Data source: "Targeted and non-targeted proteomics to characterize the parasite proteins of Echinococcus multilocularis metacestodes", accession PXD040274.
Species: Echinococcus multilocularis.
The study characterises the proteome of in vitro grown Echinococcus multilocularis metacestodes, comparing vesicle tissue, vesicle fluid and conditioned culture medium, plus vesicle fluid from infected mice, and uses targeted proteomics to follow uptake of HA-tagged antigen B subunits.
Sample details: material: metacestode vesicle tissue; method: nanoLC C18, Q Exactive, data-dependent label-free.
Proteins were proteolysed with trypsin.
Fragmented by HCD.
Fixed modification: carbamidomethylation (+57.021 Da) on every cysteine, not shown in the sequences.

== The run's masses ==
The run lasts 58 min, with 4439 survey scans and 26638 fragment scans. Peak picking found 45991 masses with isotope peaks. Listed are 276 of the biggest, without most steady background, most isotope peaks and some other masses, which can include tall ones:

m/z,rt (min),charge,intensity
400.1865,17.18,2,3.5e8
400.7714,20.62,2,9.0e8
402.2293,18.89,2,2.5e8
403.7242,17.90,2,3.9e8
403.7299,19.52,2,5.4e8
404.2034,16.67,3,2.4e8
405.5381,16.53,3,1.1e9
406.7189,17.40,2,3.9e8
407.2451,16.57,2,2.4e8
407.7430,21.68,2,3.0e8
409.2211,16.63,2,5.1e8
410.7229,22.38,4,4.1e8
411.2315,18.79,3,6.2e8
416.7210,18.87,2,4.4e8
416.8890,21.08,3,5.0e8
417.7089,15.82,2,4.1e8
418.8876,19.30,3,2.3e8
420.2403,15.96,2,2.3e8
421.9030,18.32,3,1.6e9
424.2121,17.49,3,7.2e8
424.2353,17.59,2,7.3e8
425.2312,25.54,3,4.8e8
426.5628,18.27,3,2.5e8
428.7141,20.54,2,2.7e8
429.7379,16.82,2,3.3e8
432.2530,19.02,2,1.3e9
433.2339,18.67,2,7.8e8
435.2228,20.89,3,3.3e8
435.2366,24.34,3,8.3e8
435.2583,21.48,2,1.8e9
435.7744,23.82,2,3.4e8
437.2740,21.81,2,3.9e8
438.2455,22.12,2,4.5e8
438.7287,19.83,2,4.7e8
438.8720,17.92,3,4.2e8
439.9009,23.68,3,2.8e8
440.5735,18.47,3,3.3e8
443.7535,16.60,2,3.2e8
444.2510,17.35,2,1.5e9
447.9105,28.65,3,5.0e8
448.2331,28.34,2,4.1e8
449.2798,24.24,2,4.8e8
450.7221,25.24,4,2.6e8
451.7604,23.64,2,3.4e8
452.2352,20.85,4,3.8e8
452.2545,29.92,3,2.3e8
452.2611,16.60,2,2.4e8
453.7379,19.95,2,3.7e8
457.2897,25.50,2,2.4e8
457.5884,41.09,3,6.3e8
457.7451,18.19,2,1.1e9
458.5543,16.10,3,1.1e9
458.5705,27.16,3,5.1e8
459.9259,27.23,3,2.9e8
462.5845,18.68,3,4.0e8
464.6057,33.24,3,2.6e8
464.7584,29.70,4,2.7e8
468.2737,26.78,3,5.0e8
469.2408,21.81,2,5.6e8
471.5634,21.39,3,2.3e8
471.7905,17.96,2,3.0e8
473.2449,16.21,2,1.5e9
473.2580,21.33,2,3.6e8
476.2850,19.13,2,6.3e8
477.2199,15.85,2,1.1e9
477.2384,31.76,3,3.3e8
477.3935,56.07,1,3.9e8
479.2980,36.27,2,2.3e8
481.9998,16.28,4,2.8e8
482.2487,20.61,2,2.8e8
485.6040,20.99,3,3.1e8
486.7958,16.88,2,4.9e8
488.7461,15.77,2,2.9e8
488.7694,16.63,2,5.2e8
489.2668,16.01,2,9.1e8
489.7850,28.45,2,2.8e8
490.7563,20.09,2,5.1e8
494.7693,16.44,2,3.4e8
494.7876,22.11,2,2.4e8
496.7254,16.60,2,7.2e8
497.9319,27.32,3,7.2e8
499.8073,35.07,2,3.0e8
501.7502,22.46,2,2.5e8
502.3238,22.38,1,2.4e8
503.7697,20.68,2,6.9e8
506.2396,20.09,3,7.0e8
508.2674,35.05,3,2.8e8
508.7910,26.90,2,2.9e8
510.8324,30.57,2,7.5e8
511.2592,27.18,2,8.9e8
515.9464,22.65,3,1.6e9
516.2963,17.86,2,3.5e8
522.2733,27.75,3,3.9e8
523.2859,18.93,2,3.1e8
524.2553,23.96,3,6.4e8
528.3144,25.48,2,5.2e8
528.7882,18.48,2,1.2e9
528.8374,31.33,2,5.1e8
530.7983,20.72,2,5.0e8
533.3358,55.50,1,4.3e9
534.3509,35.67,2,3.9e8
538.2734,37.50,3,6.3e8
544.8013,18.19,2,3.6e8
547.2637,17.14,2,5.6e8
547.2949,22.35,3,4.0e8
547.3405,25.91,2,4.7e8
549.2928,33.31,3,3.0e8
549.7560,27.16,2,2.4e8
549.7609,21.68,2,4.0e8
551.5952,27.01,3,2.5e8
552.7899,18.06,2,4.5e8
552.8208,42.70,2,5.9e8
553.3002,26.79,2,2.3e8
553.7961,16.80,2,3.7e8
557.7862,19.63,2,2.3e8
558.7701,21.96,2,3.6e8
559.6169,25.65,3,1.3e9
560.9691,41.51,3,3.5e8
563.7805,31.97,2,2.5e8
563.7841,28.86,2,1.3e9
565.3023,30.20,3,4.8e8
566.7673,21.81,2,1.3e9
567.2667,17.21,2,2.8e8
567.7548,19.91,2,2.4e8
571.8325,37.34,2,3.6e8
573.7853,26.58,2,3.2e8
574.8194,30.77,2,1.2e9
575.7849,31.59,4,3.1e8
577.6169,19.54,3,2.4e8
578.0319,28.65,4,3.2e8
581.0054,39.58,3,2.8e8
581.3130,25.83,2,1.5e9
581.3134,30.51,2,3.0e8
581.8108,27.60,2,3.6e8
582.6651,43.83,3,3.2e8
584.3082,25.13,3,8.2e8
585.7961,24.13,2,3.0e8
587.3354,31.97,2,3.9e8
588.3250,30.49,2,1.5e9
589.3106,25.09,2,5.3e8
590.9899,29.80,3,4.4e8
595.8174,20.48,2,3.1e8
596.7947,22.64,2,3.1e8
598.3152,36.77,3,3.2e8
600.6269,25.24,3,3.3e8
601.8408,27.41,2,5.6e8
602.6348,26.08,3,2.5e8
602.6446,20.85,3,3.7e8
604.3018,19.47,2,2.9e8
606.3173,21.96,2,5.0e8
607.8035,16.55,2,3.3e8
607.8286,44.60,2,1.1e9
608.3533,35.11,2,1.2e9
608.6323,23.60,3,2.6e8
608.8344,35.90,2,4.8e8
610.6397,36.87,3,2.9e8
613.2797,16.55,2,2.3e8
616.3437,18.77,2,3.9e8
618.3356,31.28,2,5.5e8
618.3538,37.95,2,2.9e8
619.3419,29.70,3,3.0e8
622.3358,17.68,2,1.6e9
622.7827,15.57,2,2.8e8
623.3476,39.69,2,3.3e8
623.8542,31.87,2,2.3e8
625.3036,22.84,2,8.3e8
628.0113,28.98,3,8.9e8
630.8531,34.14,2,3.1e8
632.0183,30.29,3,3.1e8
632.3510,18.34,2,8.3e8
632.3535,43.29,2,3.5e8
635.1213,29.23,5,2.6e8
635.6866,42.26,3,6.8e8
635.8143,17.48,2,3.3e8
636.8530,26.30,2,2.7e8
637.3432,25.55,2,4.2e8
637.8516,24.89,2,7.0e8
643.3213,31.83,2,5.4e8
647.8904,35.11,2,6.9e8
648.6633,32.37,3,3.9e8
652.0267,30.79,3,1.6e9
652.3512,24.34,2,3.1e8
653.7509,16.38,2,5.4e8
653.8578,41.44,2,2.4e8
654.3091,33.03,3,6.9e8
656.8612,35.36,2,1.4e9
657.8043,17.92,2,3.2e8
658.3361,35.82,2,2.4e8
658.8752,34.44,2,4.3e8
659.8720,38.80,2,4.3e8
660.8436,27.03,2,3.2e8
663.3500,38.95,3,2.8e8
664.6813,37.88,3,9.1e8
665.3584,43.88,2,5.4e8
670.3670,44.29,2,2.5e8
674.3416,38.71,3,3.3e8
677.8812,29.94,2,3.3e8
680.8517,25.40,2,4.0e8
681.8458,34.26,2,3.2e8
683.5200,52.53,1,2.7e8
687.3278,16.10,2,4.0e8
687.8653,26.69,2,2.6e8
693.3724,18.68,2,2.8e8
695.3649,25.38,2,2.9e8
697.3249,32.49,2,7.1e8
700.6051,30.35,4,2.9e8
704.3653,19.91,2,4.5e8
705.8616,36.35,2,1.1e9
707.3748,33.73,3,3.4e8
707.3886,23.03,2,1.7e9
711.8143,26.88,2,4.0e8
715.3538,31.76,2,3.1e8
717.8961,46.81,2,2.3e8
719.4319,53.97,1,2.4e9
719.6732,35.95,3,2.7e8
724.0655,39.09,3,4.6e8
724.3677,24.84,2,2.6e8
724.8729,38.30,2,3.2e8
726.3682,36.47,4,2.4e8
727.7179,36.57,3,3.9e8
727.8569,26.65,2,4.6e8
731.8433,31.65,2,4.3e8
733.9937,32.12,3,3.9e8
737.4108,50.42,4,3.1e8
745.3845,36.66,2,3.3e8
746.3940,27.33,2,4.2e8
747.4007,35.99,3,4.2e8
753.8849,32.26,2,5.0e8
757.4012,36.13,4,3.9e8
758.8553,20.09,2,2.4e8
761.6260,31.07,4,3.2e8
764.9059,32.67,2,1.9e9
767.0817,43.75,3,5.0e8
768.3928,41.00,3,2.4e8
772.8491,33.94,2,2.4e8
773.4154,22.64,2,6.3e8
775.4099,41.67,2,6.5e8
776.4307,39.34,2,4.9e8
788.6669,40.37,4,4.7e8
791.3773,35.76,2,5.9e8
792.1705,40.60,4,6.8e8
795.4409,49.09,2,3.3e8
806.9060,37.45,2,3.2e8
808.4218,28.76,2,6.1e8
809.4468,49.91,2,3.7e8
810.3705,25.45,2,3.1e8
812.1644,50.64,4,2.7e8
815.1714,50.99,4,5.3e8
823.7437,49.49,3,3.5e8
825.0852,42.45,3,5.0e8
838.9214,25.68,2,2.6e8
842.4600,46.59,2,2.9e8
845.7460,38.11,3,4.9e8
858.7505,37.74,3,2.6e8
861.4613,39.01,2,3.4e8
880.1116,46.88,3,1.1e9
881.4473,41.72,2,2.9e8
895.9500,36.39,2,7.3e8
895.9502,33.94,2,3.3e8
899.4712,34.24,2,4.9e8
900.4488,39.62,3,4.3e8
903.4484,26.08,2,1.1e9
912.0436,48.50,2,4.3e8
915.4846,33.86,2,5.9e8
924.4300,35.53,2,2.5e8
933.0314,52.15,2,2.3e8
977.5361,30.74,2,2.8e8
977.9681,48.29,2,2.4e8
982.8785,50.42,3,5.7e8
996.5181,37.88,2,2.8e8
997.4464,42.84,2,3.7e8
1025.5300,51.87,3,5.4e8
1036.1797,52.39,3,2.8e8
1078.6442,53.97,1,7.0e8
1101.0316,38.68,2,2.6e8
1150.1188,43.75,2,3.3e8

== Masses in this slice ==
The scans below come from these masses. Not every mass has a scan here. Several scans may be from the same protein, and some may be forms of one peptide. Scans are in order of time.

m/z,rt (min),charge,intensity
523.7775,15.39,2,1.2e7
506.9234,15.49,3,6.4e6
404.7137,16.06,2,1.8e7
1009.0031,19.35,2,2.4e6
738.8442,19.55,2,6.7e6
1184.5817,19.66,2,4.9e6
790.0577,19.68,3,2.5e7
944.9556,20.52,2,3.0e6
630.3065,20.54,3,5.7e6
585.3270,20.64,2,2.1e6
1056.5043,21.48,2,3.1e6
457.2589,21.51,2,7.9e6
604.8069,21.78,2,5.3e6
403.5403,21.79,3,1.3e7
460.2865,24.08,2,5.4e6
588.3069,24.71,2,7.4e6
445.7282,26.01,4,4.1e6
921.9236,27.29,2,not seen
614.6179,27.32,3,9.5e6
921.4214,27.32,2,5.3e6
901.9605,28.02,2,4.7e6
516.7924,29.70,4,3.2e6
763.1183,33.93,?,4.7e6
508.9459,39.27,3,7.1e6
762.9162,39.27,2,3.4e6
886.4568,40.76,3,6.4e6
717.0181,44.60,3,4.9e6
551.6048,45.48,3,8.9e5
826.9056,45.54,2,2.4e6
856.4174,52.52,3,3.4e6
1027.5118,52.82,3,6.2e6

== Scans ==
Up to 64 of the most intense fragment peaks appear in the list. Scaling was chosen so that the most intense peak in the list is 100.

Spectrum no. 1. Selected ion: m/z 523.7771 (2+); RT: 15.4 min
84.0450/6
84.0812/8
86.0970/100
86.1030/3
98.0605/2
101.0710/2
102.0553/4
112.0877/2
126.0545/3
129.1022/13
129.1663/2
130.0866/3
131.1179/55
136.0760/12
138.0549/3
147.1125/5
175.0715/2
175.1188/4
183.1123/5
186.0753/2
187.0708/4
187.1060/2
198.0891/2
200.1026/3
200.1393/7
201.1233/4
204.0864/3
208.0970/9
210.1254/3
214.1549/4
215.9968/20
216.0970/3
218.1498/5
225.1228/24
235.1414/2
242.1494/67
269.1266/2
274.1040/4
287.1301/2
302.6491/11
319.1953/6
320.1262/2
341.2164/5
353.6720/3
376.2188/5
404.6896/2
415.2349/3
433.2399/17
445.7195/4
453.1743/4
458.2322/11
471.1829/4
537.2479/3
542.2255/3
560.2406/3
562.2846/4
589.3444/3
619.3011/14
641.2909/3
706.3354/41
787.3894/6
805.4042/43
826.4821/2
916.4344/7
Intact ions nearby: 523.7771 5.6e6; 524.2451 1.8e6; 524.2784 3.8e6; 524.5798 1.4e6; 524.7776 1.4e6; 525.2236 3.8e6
Fragment ions: 147.1125 is y1 +K, 218.1498 is y2 +A, 319.1953 is y3 +T, 376.2188 is y4 +G, 433.2399 is y5 +G, 562.2846 is y6 +E, 619.3011 is y7 +G, 706.3354 is y8 +S, 353.6720 is y8^2+, 805.4042 is y9 +V, 242.1494 is b2 +LQ, 341.2164 is b3 +V, 129.1022 is y1-H2O, 130.0866 is y1-NH3, 200.1393 is y2-H2O, 201.1233 is y2-NH3, 787.3894 is y9-H2O, 916.4344 is y10-NH3, 458.2322 is y10-H2O^2+, 225.1228 is b2-NH3, 214.1549 is a2, 187.0708 is GE internal, 187.1060 is VS internal, 198.0891 is GGT-H2O internal, 216.0970 is GGT internal, 274.1040 is SGE internal, 84.0450 is immonium E-H2O, 84.0812 is immonium K-NH3, 86.0970 is immonium L/I, 101.0710 is immonium Q, 102.0553 is immonium E
Possible sequences:
  LQVSGEGGTAK, 99%

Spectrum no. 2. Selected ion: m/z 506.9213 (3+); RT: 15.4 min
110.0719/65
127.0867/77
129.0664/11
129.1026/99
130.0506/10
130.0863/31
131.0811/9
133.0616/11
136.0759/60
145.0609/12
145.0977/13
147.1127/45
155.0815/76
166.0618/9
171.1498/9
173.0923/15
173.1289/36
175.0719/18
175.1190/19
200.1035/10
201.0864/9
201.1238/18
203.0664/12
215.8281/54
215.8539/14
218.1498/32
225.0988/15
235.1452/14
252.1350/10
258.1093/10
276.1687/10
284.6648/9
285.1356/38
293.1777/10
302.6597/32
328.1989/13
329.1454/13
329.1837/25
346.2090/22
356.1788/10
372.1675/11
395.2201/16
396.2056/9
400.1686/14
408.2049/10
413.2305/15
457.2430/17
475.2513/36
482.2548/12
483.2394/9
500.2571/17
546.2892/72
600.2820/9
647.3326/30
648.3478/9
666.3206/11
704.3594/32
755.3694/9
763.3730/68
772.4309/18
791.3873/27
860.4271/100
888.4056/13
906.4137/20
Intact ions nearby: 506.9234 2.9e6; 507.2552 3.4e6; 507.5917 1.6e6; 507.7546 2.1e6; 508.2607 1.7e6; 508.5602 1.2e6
Fragment ions: 147.1127 is y1 +K, 218.1498 is y2 +A, 346.2090 is y3 +Q, 475.2513 is y4 +E, 546.2892 is y5 +A, 647.3326 is y6 +T, 704.3594 is y7 +G, 791.3873 is y8 +S, 906.4137 is y9 +D, 276.1687 is b2 +KF, 413.2305 is b3 +H, 500.2571 is b4 +S, 408.2049 is b7^2+ +LDS, 129.1026 is y1-H2O, 130.0863 is y1-NH3, 201.1238 is y2-NH3, 328.1989 is y3-H2O, 329.1837 is y3-NH3, 457.2430 is y4-H2O, 888.4056 is y9-H2O, 395.2201 is b3-H2O, 482.2548 is b4-H2O, 483.2394 is b4-NH3, 356.1788 is b6-NH3^2+, 329.1454 is AEQ internal, 372.1675 is FHS internal, 110.0719 is immonium H
Possible sequences:
  KFHSLDSGTAEQAK, 99%
Further peaks fit a co-eluting peptide: GPPPPSSGYR, charge 2, m/z 507.75; its peaks: 155.0815 is b2, 175.1190 is y1, 252.1350 is b3, 666.3206 is y6, 763.3730 is y7, 860.4271 is y8

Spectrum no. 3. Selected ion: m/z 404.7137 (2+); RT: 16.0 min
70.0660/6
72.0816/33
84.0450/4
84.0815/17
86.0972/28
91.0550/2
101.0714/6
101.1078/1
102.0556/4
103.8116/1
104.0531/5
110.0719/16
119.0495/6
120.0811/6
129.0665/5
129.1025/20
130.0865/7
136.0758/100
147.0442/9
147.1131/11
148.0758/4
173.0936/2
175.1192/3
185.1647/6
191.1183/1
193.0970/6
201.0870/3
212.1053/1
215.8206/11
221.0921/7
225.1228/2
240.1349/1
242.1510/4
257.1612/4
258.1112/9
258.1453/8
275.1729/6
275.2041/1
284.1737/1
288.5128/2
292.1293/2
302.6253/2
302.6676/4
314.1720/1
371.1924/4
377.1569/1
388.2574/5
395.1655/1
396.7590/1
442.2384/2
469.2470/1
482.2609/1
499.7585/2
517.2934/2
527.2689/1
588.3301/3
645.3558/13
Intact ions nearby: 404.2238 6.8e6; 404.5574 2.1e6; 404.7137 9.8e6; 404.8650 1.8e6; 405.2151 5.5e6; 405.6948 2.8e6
Fragment ions: 147.1131 is y1 +K, 275.1729 is y2 +Q, 388.2574 is y3 +L, 517.2934 is y4 +E, 588.3301 is y5 +A, 645.3558 is y6 +G, 221.0921 is b2 +YG, 292.1293 is b3 +A, 129.1025 is y1-H2O, 130.0865 is y1-NH3, 257.1612 is y2-H2O, 258.1453 is y2-NH3, 314.1720 is y6-H2O^2+, 193.0970 is a2, 129.0665 is GA internal, 173.0936 is AE-CO internal, 201.0870 is AE internal, 242.1510 is LQ internal, 371.1924 is ELQ internal, 84.0450 is immonium E-H2O, 84.0815 is immonium K-NH3, 86.0972 is immonium L/I, 101.0714 is immonium Q, 101.1078 is immonium K, 102.0556 is immonium E, 136.0758 is immonium Y
Possible sequences:
  YGAELQK, 99%

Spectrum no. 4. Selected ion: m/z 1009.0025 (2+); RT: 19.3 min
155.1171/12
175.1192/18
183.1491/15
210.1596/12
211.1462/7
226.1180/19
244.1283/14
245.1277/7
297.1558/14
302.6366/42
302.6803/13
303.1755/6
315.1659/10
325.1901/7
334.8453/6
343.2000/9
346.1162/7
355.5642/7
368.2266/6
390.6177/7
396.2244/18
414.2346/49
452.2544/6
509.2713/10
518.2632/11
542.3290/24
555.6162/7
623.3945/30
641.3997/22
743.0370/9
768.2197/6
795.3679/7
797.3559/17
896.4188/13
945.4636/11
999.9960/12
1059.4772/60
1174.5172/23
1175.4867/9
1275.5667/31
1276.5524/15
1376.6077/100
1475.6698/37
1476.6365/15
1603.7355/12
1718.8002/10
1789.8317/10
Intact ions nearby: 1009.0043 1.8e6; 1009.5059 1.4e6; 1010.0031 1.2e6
Fragment ions: 175.1192 is y1 +R, 303.1755 is y2 +Q, 518.2632 is y4 +NT, 795.3679 is y6 +NY, 896.4188 is y7 +T, 1059.4772 is y8 +Y, 1174.5172 is y9 +D, 1275.5667 is y10 +T, 1376.6077 is y11 +T, 1475.6698 is y12 +V, 1718.8002 is y14 +DK, 1789.8317 is y15 +A, 414.2346 is b4, 542.3290 is b5 +K, 641.3997 is b6 +V, 210.1596 is b2-H2O, 211.1462 is b2-NH3, 396.2244 is b4-H2O, 623.3945 is b6-H2O, 999.9960 is prec-H2O^2+, 244.1283 is DK internal, 315.1659 is ADK internal, 343.2000 is DKV internal
Possible sequences:
  KVADKVTTDYTNYNTQR, 99%

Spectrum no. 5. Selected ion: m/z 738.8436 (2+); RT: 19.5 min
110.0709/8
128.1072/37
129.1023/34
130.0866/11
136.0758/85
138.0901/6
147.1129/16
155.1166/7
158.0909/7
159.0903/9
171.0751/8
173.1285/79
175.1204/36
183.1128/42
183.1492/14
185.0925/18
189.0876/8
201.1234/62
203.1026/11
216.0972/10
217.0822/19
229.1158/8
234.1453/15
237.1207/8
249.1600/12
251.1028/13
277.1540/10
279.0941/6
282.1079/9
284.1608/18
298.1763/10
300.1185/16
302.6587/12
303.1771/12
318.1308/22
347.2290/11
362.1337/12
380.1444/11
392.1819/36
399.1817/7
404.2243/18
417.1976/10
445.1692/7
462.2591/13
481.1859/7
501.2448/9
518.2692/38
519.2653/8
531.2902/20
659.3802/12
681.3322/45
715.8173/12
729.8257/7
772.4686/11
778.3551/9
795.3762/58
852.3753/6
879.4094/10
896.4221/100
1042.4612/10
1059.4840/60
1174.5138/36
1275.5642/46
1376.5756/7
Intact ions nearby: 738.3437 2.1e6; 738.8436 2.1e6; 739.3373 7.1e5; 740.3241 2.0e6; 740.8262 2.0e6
Fragment ions: 175.1204 is y1 +R, 303.1771 is y2 +Q, 404.2243 is y3 +T, 518.2692 is y4 +N, 681.3322 is y5 +Y, 795.3762 is y6 +N, 896.4221 is y7 +T, 1059.4840 is y8 +Y, 1174.5138 is y9 +D, 1275.5642 is y10 +T, 201.1234 is b2 +VT, 417.1976 is b4 +TD, 158.0909 is y1-NH3, 501.2448 is y4-NH3, 778.3551 is y6-NH3, 1042.4612 is y8-NH3, 183.1128 is b2-H2O, 284.1608 is b3-H2O, 173.1285 is a2, 729.8257 is prec-NH3^2+, 185.0925 is TT-H2O internal, 189.0876 is TD-CO internal, 203.1026 is TT internal, 216.0972 is TN internal, 217.0822 is TD internal, 300.1185 is TTD-H2O internal, 318.1308 is TTD internal, 362.1337 is TDY-H2O internal, 380.1444 is TDY internal, 136.0758 is immonium Y
Possible sequences:
  VTTDYTNYNTQR picked at isotope +1, 99%

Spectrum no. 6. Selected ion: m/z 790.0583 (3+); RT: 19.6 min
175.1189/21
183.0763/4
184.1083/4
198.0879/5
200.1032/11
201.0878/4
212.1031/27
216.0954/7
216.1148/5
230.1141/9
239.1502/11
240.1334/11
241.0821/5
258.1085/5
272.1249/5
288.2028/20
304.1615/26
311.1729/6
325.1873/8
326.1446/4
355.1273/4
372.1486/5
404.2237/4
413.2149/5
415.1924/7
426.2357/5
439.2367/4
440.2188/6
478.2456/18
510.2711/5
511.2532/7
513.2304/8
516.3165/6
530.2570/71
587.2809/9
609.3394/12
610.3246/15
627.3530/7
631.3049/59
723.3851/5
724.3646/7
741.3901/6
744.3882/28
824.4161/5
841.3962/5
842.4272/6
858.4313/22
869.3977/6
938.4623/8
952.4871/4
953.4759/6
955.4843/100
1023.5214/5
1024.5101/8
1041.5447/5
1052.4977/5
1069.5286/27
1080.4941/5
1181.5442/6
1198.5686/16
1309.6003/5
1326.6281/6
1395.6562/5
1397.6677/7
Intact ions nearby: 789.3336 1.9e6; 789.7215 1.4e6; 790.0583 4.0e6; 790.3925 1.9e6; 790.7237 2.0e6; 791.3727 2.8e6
Fragment ions: 175.1189 is y1 +R, 304.1615 is y2 +E, 530.2570 is y4 +PE, 631.3049 is y5 +T, 744.3882 is y6 +I, 858.4313 is y7 +N, 955.4843 is y8 +P, 478.2456 is y8^2+, 1069.5286 is y9 +N, 1198.5686 is y10 +E, 1326.6281 is y11 +Q, 1397.6677 is y12 +A, 741.3901 is b7, 415.1924 is y3-H2O, 513.2304 is y4-NH3, 938.4623 is y8-NH3, 1052.4977 is y9-NH3, 1181.5442 is y10-NH3, 1309.6003 is y11-NH3, 239.1502 is b2-H2O, 240.1334 is b2-NH3, 311.1729 is b3-NH3, 440.2188 is b4-NH3, 510.2711 is b5-H2O, 511.2532 is b5-NH3, 609.3394 is b6-H2O, 610.3246 is b6-NH3, 723.3851 is b7-H2O, 724.3646 is b7-NH3, 952.4871 is b9-H2O, 953.4759 is b9-NH3, 1023.5214 is b10-H2O, 1024.5101 is b10-NH3, 1395.6562 is b13-NH3, 183.0763 is AE-H2O internal, 184.1083 is NP-CO internal, 200.1032 is QA internal, 201.0878 is AE internal, 212.1031 is NP internal, 230.1141 is TQ internal, 258.1085 is QE internal, 272.1249 is AEA internal, 325.1873 is PNI internal, 326.1446 is NPN internal, 372.1486 is QEN internal, 426.2357 is PNIT internal
Possible sequences:
  QKAEAVNTQAQENPNITPEER picked at isotope +1, 99%

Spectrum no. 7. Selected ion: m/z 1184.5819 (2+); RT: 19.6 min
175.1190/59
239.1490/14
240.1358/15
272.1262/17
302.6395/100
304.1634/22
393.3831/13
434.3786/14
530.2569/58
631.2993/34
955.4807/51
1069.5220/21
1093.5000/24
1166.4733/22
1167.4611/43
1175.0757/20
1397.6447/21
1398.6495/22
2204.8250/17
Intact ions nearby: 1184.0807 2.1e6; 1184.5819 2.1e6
Fragment ions: 175.1190 is y1 +R, 304.1634 is y2 +E, 530.2569 is y4 +PE, 631.2993 is y5 +T, 955.4807 is y8 +PNI, 1069.5220 is y9 +N, 1397.6447 is y12 +AQE, 239.1490 is b2-H2O, 240.1358 is b2-NH3, 1175.0757 is prec-H2O^2+, 1398.6495 is y12 13C
Possible sequences:
  QKAEAVNTQAQENPNITPEER picked at isotope +1, 90%

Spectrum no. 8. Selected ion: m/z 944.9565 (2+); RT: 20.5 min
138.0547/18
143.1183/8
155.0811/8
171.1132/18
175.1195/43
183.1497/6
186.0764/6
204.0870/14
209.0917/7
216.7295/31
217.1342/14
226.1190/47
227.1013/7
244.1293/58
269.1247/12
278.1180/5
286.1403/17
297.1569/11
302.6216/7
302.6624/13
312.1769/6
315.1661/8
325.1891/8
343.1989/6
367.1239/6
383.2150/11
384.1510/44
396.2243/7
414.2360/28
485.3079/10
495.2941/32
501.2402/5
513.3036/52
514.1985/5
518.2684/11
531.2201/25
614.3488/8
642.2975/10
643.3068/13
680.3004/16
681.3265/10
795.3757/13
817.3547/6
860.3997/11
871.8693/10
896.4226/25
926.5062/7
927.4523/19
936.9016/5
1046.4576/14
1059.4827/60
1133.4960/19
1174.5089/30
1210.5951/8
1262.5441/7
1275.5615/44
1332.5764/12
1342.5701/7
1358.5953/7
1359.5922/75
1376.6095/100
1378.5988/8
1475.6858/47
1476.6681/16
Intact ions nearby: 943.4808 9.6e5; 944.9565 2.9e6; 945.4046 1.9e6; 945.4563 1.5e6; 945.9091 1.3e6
Relative to scan 4, the neutral mass is about 128.09 Da lighter. Recurring here: scan 4's y4, y6, y7, y8, y9, y10, y11 and y12. Moved by the same mass: that scan's b4 to 286.1403 (b3 here), b5 to 414.2360 (b4 here), b6 to 513.3036 (b5 here).
Fragment ions: 175.1195 is y1 +R, 518.2684 is y4 +NTQ, 681.3265 is y5 +Y, 795.3757 is y6 +N, 896.4226 is y7 +T, 1059.4827 is y8 +Y, 1174.5089 is y9 +D, 1275.5615 is y10 +T, 1376.6095 is y11 +T, 1475.6858 is y12 +V, 171.1132 is b2 +VA, 286.1403 is b3 +D, 414.2360 is b4 +K, 513.3036 is b5 +V, 614.3488 is b6 +T, 501.2402 is y4-NH3, 1358.5953 is y11-H2O, 1359.5922 is y11-NH3, 680.3004 is y11-NH3^2+, 396.2243 is b4-H2O, 495.2941 is b5-H2O, 143.1183 is a2, 485.3079 is a5, 244.1293 is DK internal, 315.1661 is ADK internal, 343.1989 is DKV internal
Possible sequences:
  VADKVTTDYTNYNTQR, 99%
Further peaks fit a co-eluting peptide: FPGNDPESGEYNAEAHR, charge 2, m/z 945.41; its peaks: 312.1769 is y2, 383.2150 is y3, 531.2201 is b5, 860.3997 is y7, 1133.4960 is y10, 1262.5441 is y11

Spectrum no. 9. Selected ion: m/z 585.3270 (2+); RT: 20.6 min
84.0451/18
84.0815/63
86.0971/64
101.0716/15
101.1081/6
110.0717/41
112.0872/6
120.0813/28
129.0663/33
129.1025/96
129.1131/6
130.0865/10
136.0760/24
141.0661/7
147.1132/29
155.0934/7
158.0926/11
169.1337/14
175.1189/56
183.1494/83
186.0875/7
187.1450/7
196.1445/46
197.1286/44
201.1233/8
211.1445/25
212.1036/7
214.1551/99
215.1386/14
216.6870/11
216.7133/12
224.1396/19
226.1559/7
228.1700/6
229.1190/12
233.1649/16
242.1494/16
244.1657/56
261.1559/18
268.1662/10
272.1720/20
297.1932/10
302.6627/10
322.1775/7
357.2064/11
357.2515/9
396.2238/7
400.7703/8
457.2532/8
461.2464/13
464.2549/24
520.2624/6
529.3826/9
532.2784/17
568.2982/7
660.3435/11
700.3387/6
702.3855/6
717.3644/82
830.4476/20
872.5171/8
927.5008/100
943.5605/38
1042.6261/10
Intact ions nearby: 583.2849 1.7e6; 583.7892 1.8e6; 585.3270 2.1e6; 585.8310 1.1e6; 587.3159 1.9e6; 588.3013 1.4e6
Fragment ions: 175.1189 is y1 +R, 461.2464 is y5, 532.2784 is y6 +A, 660.3435 is y7 +Q, 717.3644 is y8 +G, 830.4476 is y9 +I, 927.5008 is y10 +P, 464.2549 is y10^2+, 242.1494 is b2 +QI, 158.0926 is y1-NH3, 700.3387 is y8-NH3, 224.1396 is b2-H2O, 322.1775 is b3-NH3, 101.0716 is a1, 214.1551 is a2, 186.0875 is AGG internal, 268.1662 is PIG internal, 396.2238 is PIGQ internal, 84.0451 is immonium Q-NH3, 86.0971 is immonium L/I, 112.0872 is immonium R-NH3, 129.1131 is immonium R
Possible sequences:
  QIPIGQATAGGR picked at isotope +1, 99%

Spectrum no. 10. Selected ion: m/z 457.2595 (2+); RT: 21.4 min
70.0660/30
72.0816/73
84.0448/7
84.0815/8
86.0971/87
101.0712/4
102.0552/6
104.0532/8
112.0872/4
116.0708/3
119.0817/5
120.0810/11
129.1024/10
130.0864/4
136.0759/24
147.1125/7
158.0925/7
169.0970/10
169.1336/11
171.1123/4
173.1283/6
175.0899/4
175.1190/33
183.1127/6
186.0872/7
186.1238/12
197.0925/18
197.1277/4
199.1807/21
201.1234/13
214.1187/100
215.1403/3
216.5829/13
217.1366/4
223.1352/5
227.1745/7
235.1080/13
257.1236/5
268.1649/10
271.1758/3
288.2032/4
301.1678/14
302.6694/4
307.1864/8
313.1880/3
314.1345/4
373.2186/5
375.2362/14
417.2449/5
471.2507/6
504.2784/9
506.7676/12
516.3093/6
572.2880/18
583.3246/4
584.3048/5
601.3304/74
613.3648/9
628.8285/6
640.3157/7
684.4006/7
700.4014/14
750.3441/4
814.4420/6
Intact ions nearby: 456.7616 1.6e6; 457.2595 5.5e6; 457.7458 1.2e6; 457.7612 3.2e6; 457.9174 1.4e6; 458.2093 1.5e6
Fragment ions: 175.1190 is y1 +R, 288.2032 is y2 +I, 375.2362 is y3 +S, 504.2784 is y4 +E, 601.3304 is y5 +P, 301.1678 is y5^2+, 700.4014 is y6 +V, 814.4420 is y7 +N, 214.1187 is b2 +VN, 313.1880 is b3 +V, 158.0925 is y1-NH3, 271.1758 is y2-NH3, 583.3246 is y5-H2O, 584.3048 is y5-NH3, 197.0925 is b2-NH3, 186.1238 is a2, 169.1336 is VP-CO internal, 173.1283 is SI-CO internal, 183.1127 is SI-H2O internal, 197.1277 is VP internal, 201.1234 is SI internal, 314.1345 is PES internal, 70.0660 is immonium P, 72.0816 is immonium V, 84.0448 is immonium E-H2O, 86.0971 is immonium L/I, 102.0552 is immonium E, 112.0872 is immonium R-NH3
Possible sequences:
  VNVPESIR, 99%

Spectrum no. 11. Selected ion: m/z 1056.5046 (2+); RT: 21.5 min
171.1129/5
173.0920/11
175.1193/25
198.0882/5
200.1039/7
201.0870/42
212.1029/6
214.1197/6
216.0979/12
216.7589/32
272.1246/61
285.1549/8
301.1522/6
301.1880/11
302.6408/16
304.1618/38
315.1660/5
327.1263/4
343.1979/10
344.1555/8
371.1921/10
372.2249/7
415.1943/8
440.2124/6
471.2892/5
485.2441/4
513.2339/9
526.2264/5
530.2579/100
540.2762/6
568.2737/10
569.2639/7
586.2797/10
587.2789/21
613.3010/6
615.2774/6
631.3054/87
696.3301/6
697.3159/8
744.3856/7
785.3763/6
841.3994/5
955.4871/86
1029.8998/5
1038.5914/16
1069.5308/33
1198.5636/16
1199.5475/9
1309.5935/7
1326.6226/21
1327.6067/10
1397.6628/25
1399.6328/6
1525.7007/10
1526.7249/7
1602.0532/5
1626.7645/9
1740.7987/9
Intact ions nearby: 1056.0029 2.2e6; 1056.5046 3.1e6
Fragment ions: 175.1193 is y1 +R, 304.1618 is y2 +E, 530.2579 is y4 +PE, 631.3054 is y5 +T, 744.3856 is y6 +I, 955.4871 is y8 +PN, 1069.5308 is y9 +N, 1198.5636 is y10 +E, 1326.6226 is y11 +Q, 1397.6628 is y12 +A, 1525.7007 is y13 +Q, 1626.7645 is y14 +T, 1740.7987 is y15 +N, 201.0870 is b2 +AE, 272.1246 is b3 +A, 371.1921 is b4 +V, 485.2441 is b5 +N, 586.2797 is b6 +T, 785.3763 is b8 +QA, 415.1943 is y3-H2O, 513.2339 is y4-NH3, 613.3010 is y5-H2O, 841.3994 is y7-NH3, 1309.5935 is y11-NH3, 568.2737 is b6-H2O, 569.2639 is b6-NH3, 696.3301 is b7-H2O, 697.3159 is b7-NH3, 173.0920 is a2, 343.1979 is a4, 171.1129 is AV internal, 198.0882 is NT-H2O internal, 200.1039 is QA internal, 212.1029 is NP internal, 214.1197 is VN internal, 216.0979 is NT internal, 285.1549 is AVN internal, 301.1522 is TQA internal, 315.1660 is VNT internal, 344.1555 is NTQ internal, 587.2789 is b6 13C
Possible sequences:
  AEAVNTQAQENPNITPEER picked at isotope +1, 99%

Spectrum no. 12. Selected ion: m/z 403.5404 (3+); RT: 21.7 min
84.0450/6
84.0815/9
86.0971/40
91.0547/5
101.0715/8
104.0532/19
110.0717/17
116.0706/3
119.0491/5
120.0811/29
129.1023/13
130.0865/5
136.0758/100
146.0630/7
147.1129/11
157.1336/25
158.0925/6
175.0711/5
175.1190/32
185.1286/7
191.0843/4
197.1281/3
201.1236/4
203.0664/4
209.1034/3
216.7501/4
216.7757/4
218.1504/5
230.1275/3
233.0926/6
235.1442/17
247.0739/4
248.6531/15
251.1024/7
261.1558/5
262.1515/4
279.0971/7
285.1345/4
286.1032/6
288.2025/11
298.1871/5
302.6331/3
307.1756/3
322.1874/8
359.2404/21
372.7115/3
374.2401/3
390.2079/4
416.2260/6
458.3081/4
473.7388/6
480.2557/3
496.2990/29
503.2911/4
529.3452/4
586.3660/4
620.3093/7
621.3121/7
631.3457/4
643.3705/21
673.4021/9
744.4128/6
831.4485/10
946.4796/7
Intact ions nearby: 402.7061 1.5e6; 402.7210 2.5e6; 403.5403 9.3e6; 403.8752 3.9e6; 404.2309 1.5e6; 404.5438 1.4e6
Fragment ions: 175.1190 is y1 +R, 288.2025 is y2 +I, 359.2404 is y3 +A, 496.2990 is y4 +H, 248.6531 is y4^2+, 643.3705 is y5 +F, 322.1874 is y5^2+, 744.4128 is y6 +T, 372.7115 is y6^2+, 831.4485 is y7 +S, 416.2260 is y7^2+, 946.4796 is y8 +D, 473.7388 is y8^2+, 158.0925 is y1-NH3, 235.1442 is a2, 157.1336 is AI-CO internal, 175.0711 is DS-CO internal, 185.1286 is AI internal, 203.0664 is DS internal, 209.1034 is HA internal, 251.1024 is YD-CO internal, 279.0971 is YD internal, 285.1345 is FH internal, 86.0971 is immonium L/I, 110.0717 is immonium H, 120.0811 is immonium F, 136.0758 is immonium Y
Possible sequences:
  VYDSTFHAIR, 99%

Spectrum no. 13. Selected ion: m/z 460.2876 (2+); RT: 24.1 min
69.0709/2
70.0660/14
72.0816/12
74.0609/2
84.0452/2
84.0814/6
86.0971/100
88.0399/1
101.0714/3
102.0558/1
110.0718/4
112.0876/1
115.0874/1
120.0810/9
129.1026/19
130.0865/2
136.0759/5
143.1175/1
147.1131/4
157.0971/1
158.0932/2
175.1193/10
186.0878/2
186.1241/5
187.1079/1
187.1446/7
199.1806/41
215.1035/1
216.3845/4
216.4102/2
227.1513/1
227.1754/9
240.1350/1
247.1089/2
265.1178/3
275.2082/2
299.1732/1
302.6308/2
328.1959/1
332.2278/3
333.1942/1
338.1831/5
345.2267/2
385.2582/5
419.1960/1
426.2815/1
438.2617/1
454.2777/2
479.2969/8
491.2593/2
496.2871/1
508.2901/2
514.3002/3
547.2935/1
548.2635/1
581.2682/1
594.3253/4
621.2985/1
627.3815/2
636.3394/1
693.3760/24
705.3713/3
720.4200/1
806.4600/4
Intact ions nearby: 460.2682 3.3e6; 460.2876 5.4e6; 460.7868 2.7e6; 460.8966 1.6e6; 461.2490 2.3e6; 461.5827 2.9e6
Fragment ions: 147.1131 is y1 +K, 275.2082 is y2 +K, 332.2278 is y3 +G, 479.2969 is y4 +F, 594.3253 is y5 +D, 227.1754 is b2 +LI, 129.1026 is y1-H2O, 130.0865 is y1-NH3, 199.1806 is a2, 186.1241 is GK internal, 187.1079 is VD-CO internal, 215.1035 is VD internal, 333.1942 is FGK internal, 419.1960 is VDFG internal, 72.0816 is immonium V, 84.0814 is immonium K-NH3, 86.0971 is immonium L/I, 88.0399 is immonium D, 120.0810 is immonium F
Possible sequences:
  LIVDFGKK, 75%

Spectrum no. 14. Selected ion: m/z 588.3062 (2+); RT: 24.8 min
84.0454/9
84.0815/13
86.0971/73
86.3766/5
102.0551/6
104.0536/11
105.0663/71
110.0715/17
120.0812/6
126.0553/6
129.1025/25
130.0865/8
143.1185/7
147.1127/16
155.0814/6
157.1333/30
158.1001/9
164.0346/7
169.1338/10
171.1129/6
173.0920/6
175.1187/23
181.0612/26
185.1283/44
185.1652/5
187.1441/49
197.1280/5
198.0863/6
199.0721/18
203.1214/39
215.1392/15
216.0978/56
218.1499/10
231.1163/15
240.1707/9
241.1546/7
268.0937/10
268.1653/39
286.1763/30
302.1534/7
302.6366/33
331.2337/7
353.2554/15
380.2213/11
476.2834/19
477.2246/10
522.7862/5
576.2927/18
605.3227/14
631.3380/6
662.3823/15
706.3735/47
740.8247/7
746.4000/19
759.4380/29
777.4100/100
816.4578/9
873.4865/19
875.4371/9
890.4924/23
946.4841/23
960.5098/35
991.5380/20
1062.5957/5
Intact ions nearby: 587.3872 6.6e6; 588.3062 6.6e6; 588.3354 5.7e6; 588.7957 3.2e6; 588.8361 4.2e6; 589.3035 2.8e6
Fragment ions: 147.1127 is y1 +K, 218.1499 is y2 +A, 331.2337 is y3 +L, 662.3823 is y6 +PSF, 759.4380 is y7 +P, 380.2213 is y7^2+, 816.4578 is y8 +G, 873.4865 is y9 +G, 960.5098 is y10 +S, 216.0978 is b2 +SQ, 129.1025 is y1-H2O, 130.0865 is y1-NH3, 198.0863 is b2-H2O, 199.0721 is b2-NH3, 84.0454 is immonium Q-NH3, 84.0815 is immonium K-NH3, 86.0971 is immonium L/I, 120.0812 is immonium F
Possible sequences:
  SQSGGPPSFLAK, 99%
Further peaks fit a co-eluting peptide: LATIATESTLR, charge 2, m/z 588.34; its peaks: 175.1187 is y1, 185.1283 is b2, 286.1763 is b3, 476.2834 is y4, 605.3227 is y5, 706.3735 is y6, 777.4100 is y7, 890.4924 is y8, 991.5380 is y9

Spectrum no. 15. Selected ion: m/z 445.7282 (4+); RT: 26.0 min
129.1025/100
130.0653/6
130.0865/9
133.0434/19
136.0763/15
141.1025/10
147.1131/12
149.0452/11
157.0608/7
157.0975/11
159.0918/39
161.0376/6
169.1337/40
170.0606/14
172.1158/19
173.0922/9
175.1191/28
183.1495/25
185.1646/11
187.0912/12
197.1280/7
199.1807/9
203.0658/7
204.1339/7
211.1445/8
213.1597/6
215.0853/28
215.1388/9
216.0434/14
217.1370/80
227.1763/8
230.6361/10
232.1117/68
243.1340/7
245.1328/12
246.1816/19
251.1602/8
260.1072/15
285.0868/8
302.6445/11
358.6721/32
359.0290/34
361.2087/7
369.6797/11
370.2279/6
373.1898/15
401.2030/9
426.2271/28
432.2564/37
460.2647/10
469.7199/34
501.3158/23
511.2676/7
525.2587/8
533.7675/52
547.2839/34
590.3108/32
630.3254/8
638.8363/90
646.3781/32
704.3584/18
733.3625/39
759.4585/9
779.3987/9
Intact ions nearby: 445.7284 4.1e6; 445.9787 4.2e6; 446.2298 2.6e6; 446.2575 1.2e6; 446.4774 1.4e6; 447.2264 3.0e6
Fragment ions: 175.1191 is y1 +R, 460.2647 is y3 +RE, 230.6361 is y3^2+, 369.6797 is y5^2+ +YD, 469.7199 is y7^2+ +AE, 533.7675 is y8^2+ +K, 590.3108 is y9^2+ +L, 638.8363 is y10^2+ +P, 426.2271 is y10^3+, 704.3584 is y11^2+ +M, 260.1072 is b2 +CV, 373.1898 is b3 +I, 525.2587 is y8-NH3^2+, 630.3254 is y10-NH3^2+, 133.0434 is a1, 232.1117 is a2, 136.0763 is immonium Y
Possible sequences:
  CVIMPLKAEYDRER, 99%

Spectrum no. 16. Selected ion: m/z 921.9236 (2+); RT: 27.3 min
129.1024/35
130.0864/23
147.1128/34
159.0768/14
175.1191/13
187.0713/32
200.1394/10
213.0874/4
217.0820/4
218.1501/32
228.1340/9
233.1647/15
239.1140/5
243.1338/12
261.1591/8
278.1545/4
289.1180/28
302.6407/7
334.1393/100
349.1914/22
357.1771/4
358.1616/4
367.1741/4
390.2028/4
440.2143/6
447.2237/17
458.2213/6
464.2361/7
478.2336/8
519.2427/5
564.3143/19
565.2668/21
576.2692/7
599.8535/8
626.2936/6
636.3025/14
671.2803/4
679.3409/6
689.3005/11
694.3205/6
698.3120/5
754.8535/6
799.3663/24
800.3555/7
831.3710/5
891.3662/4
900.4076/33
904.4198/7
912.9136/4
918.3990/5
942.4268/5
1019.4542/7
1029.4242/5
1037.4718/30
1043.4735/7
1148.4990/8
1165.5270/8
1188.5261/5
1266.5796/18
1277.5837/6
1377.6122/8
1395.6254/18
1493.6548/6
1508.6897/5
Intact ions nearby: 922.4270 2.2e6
Fragment ions: 147.1128 is y1 +K, 218.1501 is y2 +A, 349.1914 is y3 +M, 478.2336 is y4 +E, 565.2668 is y5 +S, 636.3025 is y6 +A, 799.3663 is y7 +Y, 900.4076 is y8 +T, 1037.4718 is y9 +H, 519.2427 is y9^2+, 1165.5270 is y10 +Q, 1266.5796 is y11 +T, 1395.6254 is y12 +E, 698.3120 is y12^2+, 1508.6897 is y13 +I, 754.8535 is y13^2+, 187.0713 is b2 +DA, 334.1393 is b3 +F, 447.2237 is b4 +I, 576.2692 is b5 +E, 942.4268 is b8 +TQH, 1043.4735 is b9 +T, 1277.5837 is b11 +YA, 1493.6548 is b13 +SE, 129.1024 is y1-H2O, 130.0864 is y1-NH3, 200.1394 is y2-H2O, 1019.4542 is y9-H2O, 1148.4990 is y10-NH3, 1377.6122 is y12-H2O, 689.3005 is y12-H2O^2+, 1188.5261 is b10-H2O, 159.0768 is a2, 912.9136 is prec-NH3^2+, 217.0820 is SE internal, 233.1647 is FI-CO internal, 239.1140 is HT internal, 243.1338 is IE internal, 261.1591 is FI internal, 367.1741 is TQH internal, 390.2028 is FIE internal
Possible sequences:
  DAFIETQHTYASEMAK picked at isotope +1, 99%

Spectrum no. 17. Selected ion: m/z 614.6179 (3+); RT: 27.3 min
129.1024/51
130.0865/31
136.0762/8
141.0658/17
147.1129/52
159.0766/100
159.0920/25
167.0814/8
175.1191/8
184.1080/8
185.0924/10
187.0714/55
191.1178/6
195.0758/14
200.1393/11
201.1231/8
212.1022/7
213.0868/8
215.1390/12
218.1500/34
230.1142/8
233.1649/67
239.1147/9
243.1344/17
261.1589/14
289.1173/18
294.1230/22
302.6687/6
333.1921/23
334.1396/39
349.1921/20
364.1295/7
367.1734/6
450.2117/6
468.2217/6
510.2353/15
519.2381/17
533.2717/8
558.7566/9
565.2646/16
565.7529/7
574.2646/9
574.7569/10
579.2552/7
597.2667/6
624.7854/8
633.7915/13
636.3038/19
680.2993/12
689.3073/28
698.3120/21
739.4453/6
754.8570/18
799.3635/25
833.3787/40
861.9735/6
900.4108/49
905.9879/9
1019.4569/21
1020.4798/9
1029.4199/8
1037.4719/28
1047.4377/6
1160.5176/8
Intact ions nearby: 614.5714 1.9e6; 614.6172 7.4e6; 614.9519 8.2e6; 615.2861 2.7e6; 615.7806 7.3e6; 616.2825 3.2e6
Fragment ions: 147.1129 is y1 +K, 218.1500 is y2 +A, 349.1921 is y3 +M, 565.2646 is y5 +SE, 636.3038 is y6 +A, 799.3635 is y7 +Y, 900.4108 is y8 +T, 1037.4719 is y9 +H, 519.2381 is y9^2+, 633.7915 is y11^2+ +TQ, 698.3120 is y12^2+ +E, 754.8570 is y13^2+ +I, 187.0714 is b2 +DA, 334.1396 is b3 +F, 129.1024 is y1-H2O, 130.0865 is y1-NH3, 200.1393 is y2-H2O, 201.1231 is y2-NH3, 1019.4569 is y9-H2O, 510.2353 is y9-H2O^2+, 574.2646 is y10-H2O^2+, 574.7569 is y10-NH3^2+, 624.7854 is y11-H2O^2+, 689.3073 is y12-H2O^2+, 159.0766 is a2, 212.1022 is TQ-H2O internal, 215.1390 is IE-CO internal, 230.1142 is TQ internal, 233.1649 is FI-CO internal, 239.1147 is HT internal, 243.1344 is IE internal, 261.1589 is FI internal, 367.1734 is TQH internal, 468.2217 is TQHT internal, 136.0762 is immonium Y
Possible sequences:
  DAFIETQHTYASEMAK, 99%

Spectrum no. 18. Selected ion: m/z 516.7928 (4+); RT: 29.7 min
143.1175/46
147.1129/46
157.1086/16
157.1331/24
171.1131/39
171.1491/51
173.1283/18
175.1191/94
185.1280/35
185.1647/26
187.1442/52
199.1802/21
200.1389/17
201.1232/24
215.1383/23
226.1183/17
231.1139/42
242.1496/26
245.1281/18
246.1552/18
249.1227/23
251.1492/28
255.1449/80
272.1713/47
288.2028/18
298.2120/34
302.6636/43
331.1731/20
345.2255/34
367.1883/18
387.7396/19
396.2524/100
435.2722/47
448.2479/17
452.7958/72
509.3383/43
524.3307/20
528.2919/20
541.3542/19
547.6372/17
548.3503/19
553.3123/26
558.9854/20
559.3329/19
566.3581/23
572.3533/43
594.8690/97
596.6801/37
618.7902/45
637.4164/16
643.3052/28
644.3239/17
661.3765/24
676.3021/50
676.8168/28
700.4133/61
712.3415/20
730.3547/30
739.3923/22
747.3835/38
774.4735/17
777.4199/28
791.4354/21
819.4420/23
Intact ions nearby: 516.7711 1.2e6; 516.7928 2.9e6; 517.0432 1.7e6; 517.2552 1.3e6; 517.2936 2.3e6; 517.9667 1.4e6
Fragment ions: 175.1191 is y1 +R, 272.1713 is y2 +P, 541.3542 is y4 +IR, 396.2524 is y6^2+ +HI, 452.7958 is y7^2+ +I, 509.3383 is y8^2+ +L, 566.3581 is y9^2+ +N, 594.8690 is y10^2+ +G, 558.9854 is y14^3+, 596.6801 is y15^3+ +I, 331.1731 is b5^2+, 157.1086 is y1-H2O, 255.1449 is y2-NH3, 524.3307 is y4-NH3, 637.4164 is y5-NH3, 774.4735 is y6-NH3, 387.7396 is y6-NH3^2+, 528.2919 is b4-H2O, 730.3547 is b6-H2O, 249.1227 is a2
Possible sequences:
  EFIRDSQGNLIHIIRPR, 99%

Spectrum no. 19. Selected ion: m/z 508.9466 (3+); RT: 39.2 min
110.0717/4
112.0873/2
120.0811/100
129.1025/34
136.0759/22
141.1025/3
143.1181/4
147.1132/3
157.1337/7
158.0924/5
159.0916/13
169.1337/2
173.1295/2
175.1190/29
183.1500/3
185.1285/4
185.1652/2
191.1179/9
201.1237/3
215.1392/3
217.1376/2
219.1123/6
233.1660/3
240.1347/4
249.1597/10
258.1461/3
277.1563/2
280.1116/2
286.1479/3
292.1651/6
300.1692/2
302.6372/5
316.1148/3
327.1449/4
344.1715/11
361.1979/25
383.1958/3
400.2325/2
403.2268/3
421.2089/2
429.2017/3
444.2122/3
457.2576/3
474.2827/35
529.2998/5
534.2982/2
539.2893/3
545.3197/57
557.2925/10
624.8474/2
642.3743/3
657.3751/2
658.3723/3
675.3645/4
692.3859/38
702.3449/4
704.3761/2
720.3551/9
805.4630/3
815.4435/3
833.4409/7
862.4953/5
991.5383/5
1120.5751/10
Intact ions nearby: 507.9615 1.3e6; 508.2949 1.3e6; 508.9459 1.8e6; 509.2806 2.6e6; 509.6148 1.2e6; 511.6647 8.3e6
Fragment ions: 175.1190 is y1 +R, 361.1979 is y2 +W, 474.2827 is y3 +L, 545.3197 is y4 +A, 692.3859 is y5 +F, 805.4630 is y6 +L, 862.4953 is y7 +G, 991.5383 is y8 +E, 1120.5751 is y9 +E, 624.8474 is y10^2+ +K, 277.1563 is b2 +IY, 534.2982 is b4 +KE, 720.3551 is b6 +EG, 833.4409 is b7 +L, 158.0924 is y1-NH3, 344.1715 is y2-NH3, 457.2576 is y3-NH3, 675.3645 is y5-NH3, 702.3449 is b6-H2O, 249.1597 is a2, 157.1337 is AL-CO internal, 185.1285 is AL internal, 191.1179 is FA-CO internal, 219.1123 is FA internal, 240.1347 is KE-H2O internal, 258.1461 is KE internal, 292.1651 is YK internal, 300.1692 is LW internal, 316.1148 is EEG internal, 421.2089 is YKE internal, 429.2017 is EEGL internal, 444.2122 is KEEG internal, 112.0873 is immonium R-NH3, 120.0811 is immonium F, 136.0759 is immonium Y, 159.0916 is immonium W
Possible sequences:
  IYKEEGLFALWR, 99%

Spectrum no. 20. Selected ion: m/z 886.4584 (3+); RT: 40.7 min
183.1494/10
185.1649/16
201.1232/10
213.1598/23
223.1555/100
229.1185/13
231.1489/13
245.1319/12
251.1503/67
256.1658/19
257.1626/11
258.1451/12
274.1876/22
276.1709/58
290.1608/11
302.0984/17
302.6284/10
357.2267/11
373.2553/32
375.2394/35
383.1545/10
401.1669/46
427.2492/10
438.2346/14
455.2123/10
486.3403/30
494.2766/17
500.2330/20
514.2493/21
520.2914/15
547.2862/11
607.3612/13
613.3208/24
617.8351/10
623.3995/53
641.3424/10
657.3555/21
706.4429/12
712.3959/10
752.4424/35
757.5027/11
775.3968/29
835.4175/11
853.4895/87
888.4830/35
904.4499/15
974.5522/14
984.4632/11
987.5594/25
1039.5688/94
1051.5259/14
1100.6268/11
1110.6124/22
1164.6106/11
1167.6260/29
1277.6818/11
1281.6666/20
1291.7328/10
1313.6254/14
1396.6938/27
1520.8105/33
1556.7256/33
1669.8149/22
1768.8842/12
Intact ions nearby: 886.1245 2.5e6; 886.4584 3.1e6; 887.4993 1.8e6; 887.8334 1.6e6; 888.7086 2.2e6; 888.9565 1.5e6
Fragment ions: no ion series assigned
Possible sequences: no confident match

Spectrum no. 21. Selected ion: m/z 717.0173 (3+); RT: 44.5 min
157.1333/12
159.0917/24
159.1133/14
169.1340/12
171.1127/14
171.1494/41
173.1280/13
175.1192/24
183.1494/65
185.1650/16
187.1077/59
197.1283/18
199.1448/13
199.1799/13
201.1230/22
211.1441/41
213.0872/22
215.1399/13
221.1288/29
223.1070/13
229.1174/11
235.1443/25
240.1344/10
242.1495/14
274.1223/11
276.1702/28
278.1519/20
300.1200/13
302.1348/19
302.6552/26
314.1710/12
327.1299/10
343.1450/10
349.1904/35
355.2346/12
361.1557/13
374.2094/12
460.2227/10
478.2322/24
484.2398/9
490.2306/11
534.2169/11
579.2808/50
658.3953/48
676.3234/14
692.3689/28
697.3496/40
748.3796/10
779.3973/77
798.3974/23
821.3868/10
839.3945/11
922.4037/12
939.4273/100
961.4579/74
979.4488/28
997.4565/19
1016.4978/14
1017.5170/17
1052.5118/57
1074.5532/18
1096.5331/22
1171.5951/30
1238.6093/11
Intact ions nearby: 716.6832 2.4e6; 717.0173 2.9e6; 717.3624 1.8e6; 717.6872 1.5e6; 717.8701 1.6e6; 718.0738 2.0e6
Fragment ions: 278.1519 is y2 +MK, 349.1904 is y3 +A, 478.2322 is y4 +E, 579.2808 is y5 +T, 692.3689 is y6 +L, 779.3973 is y7 +S, 939.4273 is y8 +C, 1052.5118 is y9 +L, 1238.6093 is y11 +SV, 276.1702 is b2 +FK, 676.3234 is b6, 839.3945 is b7 +Y, 997.4565 is b9 +AS, 1096.5331 is b10 +V, 460.2227 is y4-H2O, 922.4037 is y8-NH3, 821.3868 is b7-H2O, 979.4488 is b9-H2O, 490.2306 is b9-H2O^2+, 300.1200 is PDS internal, 302.1348 is TEA internal, 343.1450 is LCS-H2O internal, 361.1557 is LCS internal, 534.2169 is PDSYA internal
Possible sequences:
  FKTPDSYASVLCSLTEAMK picked at isotope +1, 99%

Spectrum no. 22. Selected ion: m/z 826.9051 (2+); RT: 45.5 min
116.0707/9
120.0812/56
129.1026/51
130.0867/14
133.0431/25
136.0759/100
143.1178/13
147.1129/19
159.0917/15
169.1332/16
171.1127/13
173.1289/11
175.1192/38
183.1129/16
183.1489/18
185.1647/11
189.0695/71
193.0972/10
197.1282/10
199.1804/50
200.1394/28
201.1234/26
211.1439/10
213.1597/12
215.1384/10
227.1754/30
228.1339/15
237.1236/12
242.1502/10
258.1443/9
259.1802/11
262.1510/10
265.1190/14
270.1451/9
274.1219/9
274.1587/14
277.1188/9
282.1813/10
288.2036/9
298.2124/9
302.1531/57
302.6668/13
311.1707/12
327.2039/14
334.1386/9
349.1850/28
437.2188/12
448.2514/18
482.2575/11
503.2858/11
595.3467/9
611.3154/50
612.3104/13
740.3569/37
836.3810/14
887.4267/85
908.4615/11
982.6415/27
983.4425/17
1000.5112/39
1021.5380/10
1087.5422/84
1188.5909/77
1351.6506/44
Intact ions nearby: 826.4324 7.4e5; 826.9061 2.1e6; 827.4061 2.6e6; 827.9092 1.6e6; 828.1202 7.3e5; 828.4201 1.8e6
Fragment ions: 175.1192 is y1 +R, 262.1510 is y2 +S, 349.1850 is y3 +S, 448.2514 is y4 +V, 611.3154 is y5 +Y, 740.3569 is y6 +E, 887.4267 is y7 +F, 1000.5112 is y8 +L, 1087.5422 is y9 +S, 1188.5909 is y10 +T, 1351.6506 is y11 +Y, 189.0695 is b2 +MG, 302.1531 is b3 +I, 274.1587 is a3, 143.1178 is GI-CO internal, 171.1127 is GI internal, 173.1289 is SL-CO internal, 183.1129 is SL-H2O internal, 201.1234 is SL internal, 237.1236 is YT-CO internal, 265.1190 is YT internal, 277.1188 is FE internal, 120.0812 is immonium F, 136.0759 is immonium Y
Possible sequences:
  MGIYTSLFEYVSSR, 99%

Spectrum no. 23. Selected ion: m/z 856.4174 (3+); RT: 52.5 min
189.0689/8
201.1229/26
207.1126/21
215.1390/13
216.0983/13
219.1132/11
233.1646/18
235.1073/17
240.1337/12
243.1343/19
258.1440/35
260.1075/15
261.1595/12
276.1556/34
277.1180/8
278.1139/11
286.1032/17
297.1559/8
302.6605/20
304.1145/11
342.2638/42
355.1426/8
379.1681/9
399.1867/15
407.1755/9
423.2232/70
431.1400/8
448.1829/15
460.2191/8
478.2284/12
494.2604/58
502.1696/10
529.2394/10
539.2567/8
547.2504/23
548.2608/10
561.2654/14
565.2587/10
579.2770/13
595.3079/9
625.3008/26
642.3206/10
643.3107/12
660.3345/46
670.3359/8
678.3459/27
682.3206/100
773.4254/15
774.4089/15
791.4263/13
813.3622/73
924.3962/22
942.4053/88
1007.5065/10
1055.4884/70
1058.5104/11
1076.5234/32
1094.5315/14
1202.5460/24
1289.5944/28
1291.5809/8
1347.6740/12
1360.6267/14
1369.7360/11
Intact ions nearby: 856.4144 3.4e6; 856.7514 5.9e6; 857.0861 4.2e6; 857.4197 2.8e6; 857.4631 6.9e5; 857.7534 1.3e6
Fragment ions: 276.1556 is y2 +EK, 423.2232 is y3 +F, 494.2604 is y4 +A, 625.3008 is y5 +M, 682.3206 is y6 +G, 813.3622 is y7 +M, 942.4053 is y8 +E, 1055.4884 is y9 +L, 1202.5460 is y10 +F, 1289.5944 is y11 +S, 1360.6267 is y12 +A, 201.1229 is b2 +LS, 478.2284 is b4 +YN, 579.2770 is b5 +T, 678.3459 is b6 +V, 791.4263 is b7 +L, 1007.5065 is b9 +TD, 1094.5315 is b10 +S, 258.1440 is y2-H2O, 924.3962 is y8-H2O, 460.2191 is b4-H2O, 561.2654 is b5-H2O, 660.3345 is b6-H2O, 773.4254 is b7-H2O, 774.4089 is b7-NH3, 1076.5234 is b10-H2O, 1347.6740 is b13-H2O, 189.0689 is MG internal, 207.1126 is SF-CO internal, 215.1390 is LT internal, 216.0983 is NT internal, 219.1132 is AF internal, 233.1646 is FL-CO internal, 235.1073 is SF internal, 243.1343 is LE internal, 260.1075 is GMA internal, 261.1595 is FL internal, 277.1180 is FE internal, 278.1139 is YN internal, 286.1032 is TDS-H2O internal, 304.1145 is TDS internal, 407.1755 is GMAF internal
Possible sequences:
  LSYNTVLTDSLASFLEMGMAFEK, 99%

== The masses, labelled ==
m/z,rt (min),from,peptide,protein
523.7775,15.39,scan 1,LQVSGEGGTAK,Mitochondrial 2-oxoglutarate/malate carrier protein (A0A068XXP0)
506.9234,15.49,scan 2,KFHSLDSGTAEQAK,Expressed conserved protein (A0A068Y694)
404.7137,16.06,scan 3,YGAELQK,Thyroid hormone receptor interactor 10 (A0A087VYS2)
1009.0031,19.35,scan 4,KVADKVTTDYTNYNTQR,Thyroid hormone receptor interactor 10 (A0A087VYS2)
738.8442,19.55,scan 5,VTTDYTNYNTQR picked at isotope +1,Thyroid hormone receptor interactor 10 (A0A087VYS2)
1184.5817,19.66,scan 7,QKAEAVNTQAQENPNITPEER picked at isotope +1,Thyroid hormone receptor interactor 10 (A0A087VYS2)
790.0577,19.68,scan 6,QKAEAVNTQAQENPNITPEER picked at isotope +1,Thyroid hormone receptor interactor 10 (A0A087VYS2)
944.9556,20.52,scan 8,VADKVTTDYTNYNTQR,Thyroid hormone receptor interactor 10 (A0A087VYS2)
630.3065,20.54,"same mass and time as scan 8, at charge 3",VADKVTTDYTNYNTQR,Thyroid hormone receptor interactor 10 (A0A087VYS2)
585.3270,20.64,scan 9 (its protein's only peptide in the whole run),QIPIGQATAGGR picked at isotope +1,dihydropyrimidinase (A0A068YI05) (rests on one peptide)
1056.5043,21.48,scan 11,AEAVNTQAQENPNITPEER picked at isotope +1,Thyroid hormone receptor interactor 10 (A0A087VYS2)
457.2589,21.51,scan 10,VNVPESIR,Expressed conserved protein (A0A068Y694)
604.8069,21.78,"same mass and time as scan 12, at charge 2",VYDSTFHAIR,Mitochondrial 2-oxoglutarate/malate carrier protein (A0A068XXP0)
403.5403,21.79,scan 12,VYDSTFHAIR,Mitochondrial 2-oxoglutarate/malate carrier protein (A0A068XXP0)
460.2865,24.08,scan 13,LIVDFGKK (uncertain),"Thyroid hormone receptor interactor 10 (A0A087VYS2), if the peptide is right"
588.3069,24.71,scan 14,SQSGGPPSFLAK,Mitochondrial 2-oxoglutarate/malate carrier protein (A0A068XXP0)
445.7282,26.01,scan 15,CVIMPLKAEYDRER,Thyroid hormone receptor interactor 10 (A0A087VYS2)
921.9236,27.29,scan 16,DAFIETQHTYASEMAK picked at isotope +1,Thyroid hormone receptor interactor 10 (A0A087VYS2)
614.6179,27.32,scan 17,DAFIETQHTYASEMAK,Thyroid hormone receptor interactor 10 (A0A087VYS2)
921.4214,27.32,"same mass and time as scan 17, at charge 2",DAFIETQHTYASEMAK,Thyroid hormone receptor interactor 10 (A0A087VYS2)
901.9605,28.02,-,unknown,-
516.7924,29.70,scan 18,EFIRDSQGNLIHIIRPR,Expressed conserved protein (A0A068Y694)
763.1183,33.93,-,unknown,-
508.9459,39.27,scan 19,IYKEEGLFALWR,Mitochondrial 2-oxoglutarate/malate carrier protein (A0A068XXP0)
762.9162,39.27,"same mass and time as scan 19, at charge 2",IYKEEGLFALWR,Mitochondrial 2-oxoglutarate/malate carrier protein (A0A068XXP0)
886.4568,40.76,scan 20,unknown,-
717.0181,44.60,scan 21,FKTPDSYASVLCSLTEAMK picked at isotope +1,Expressed conserved protein (A0A068Y694)
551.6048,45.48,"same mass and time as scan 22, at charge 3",MGIYTSLFEYVSSR,Mitochondrial 2-oxoglutarate/malate carrier protein (A0A068XXP0)
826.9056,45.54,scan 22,MGIYTSLFEYVSSR,Mitochondrial 2-oxoglutarate/malate carrier protein (A0A068XXP0)
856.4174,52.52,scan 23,LSYNTVLTDSLASFLEMGMAFEK,Thyroid hormone receptor interactor 10 (A0A087VYS2)
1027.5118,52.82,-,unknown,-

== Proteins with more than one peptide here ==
- Scans 1, 12, 14, 19 and 22: 5 peptides of Mitochondrial 2-oxoglutarate/malate carrier protein (EmuJ_000420300, A0A068XXP0). These scans cover residues 39-59, 89-114 and 163-174 of its 315 residues.
- Scans 2, 10, 18 and 21: 4 peptides of Expressed conserved protein (EmuJ_000756800, A0A068Y694). These scans cover residues 96-114, 157-164, 174-187 and 276-292 of its 303 residues.
- Scans 3, 4, 5, 6, 7, 8, 11, 15, 16, 17 and 23: 9 peptides of Thyroid hormone receptor interactor 10 (EmuJ_000125900, A0A087VYS2). These scans cover residues 70-130, 152-172 and 184-199 of its 539 residues. Scan 13 may belong here too.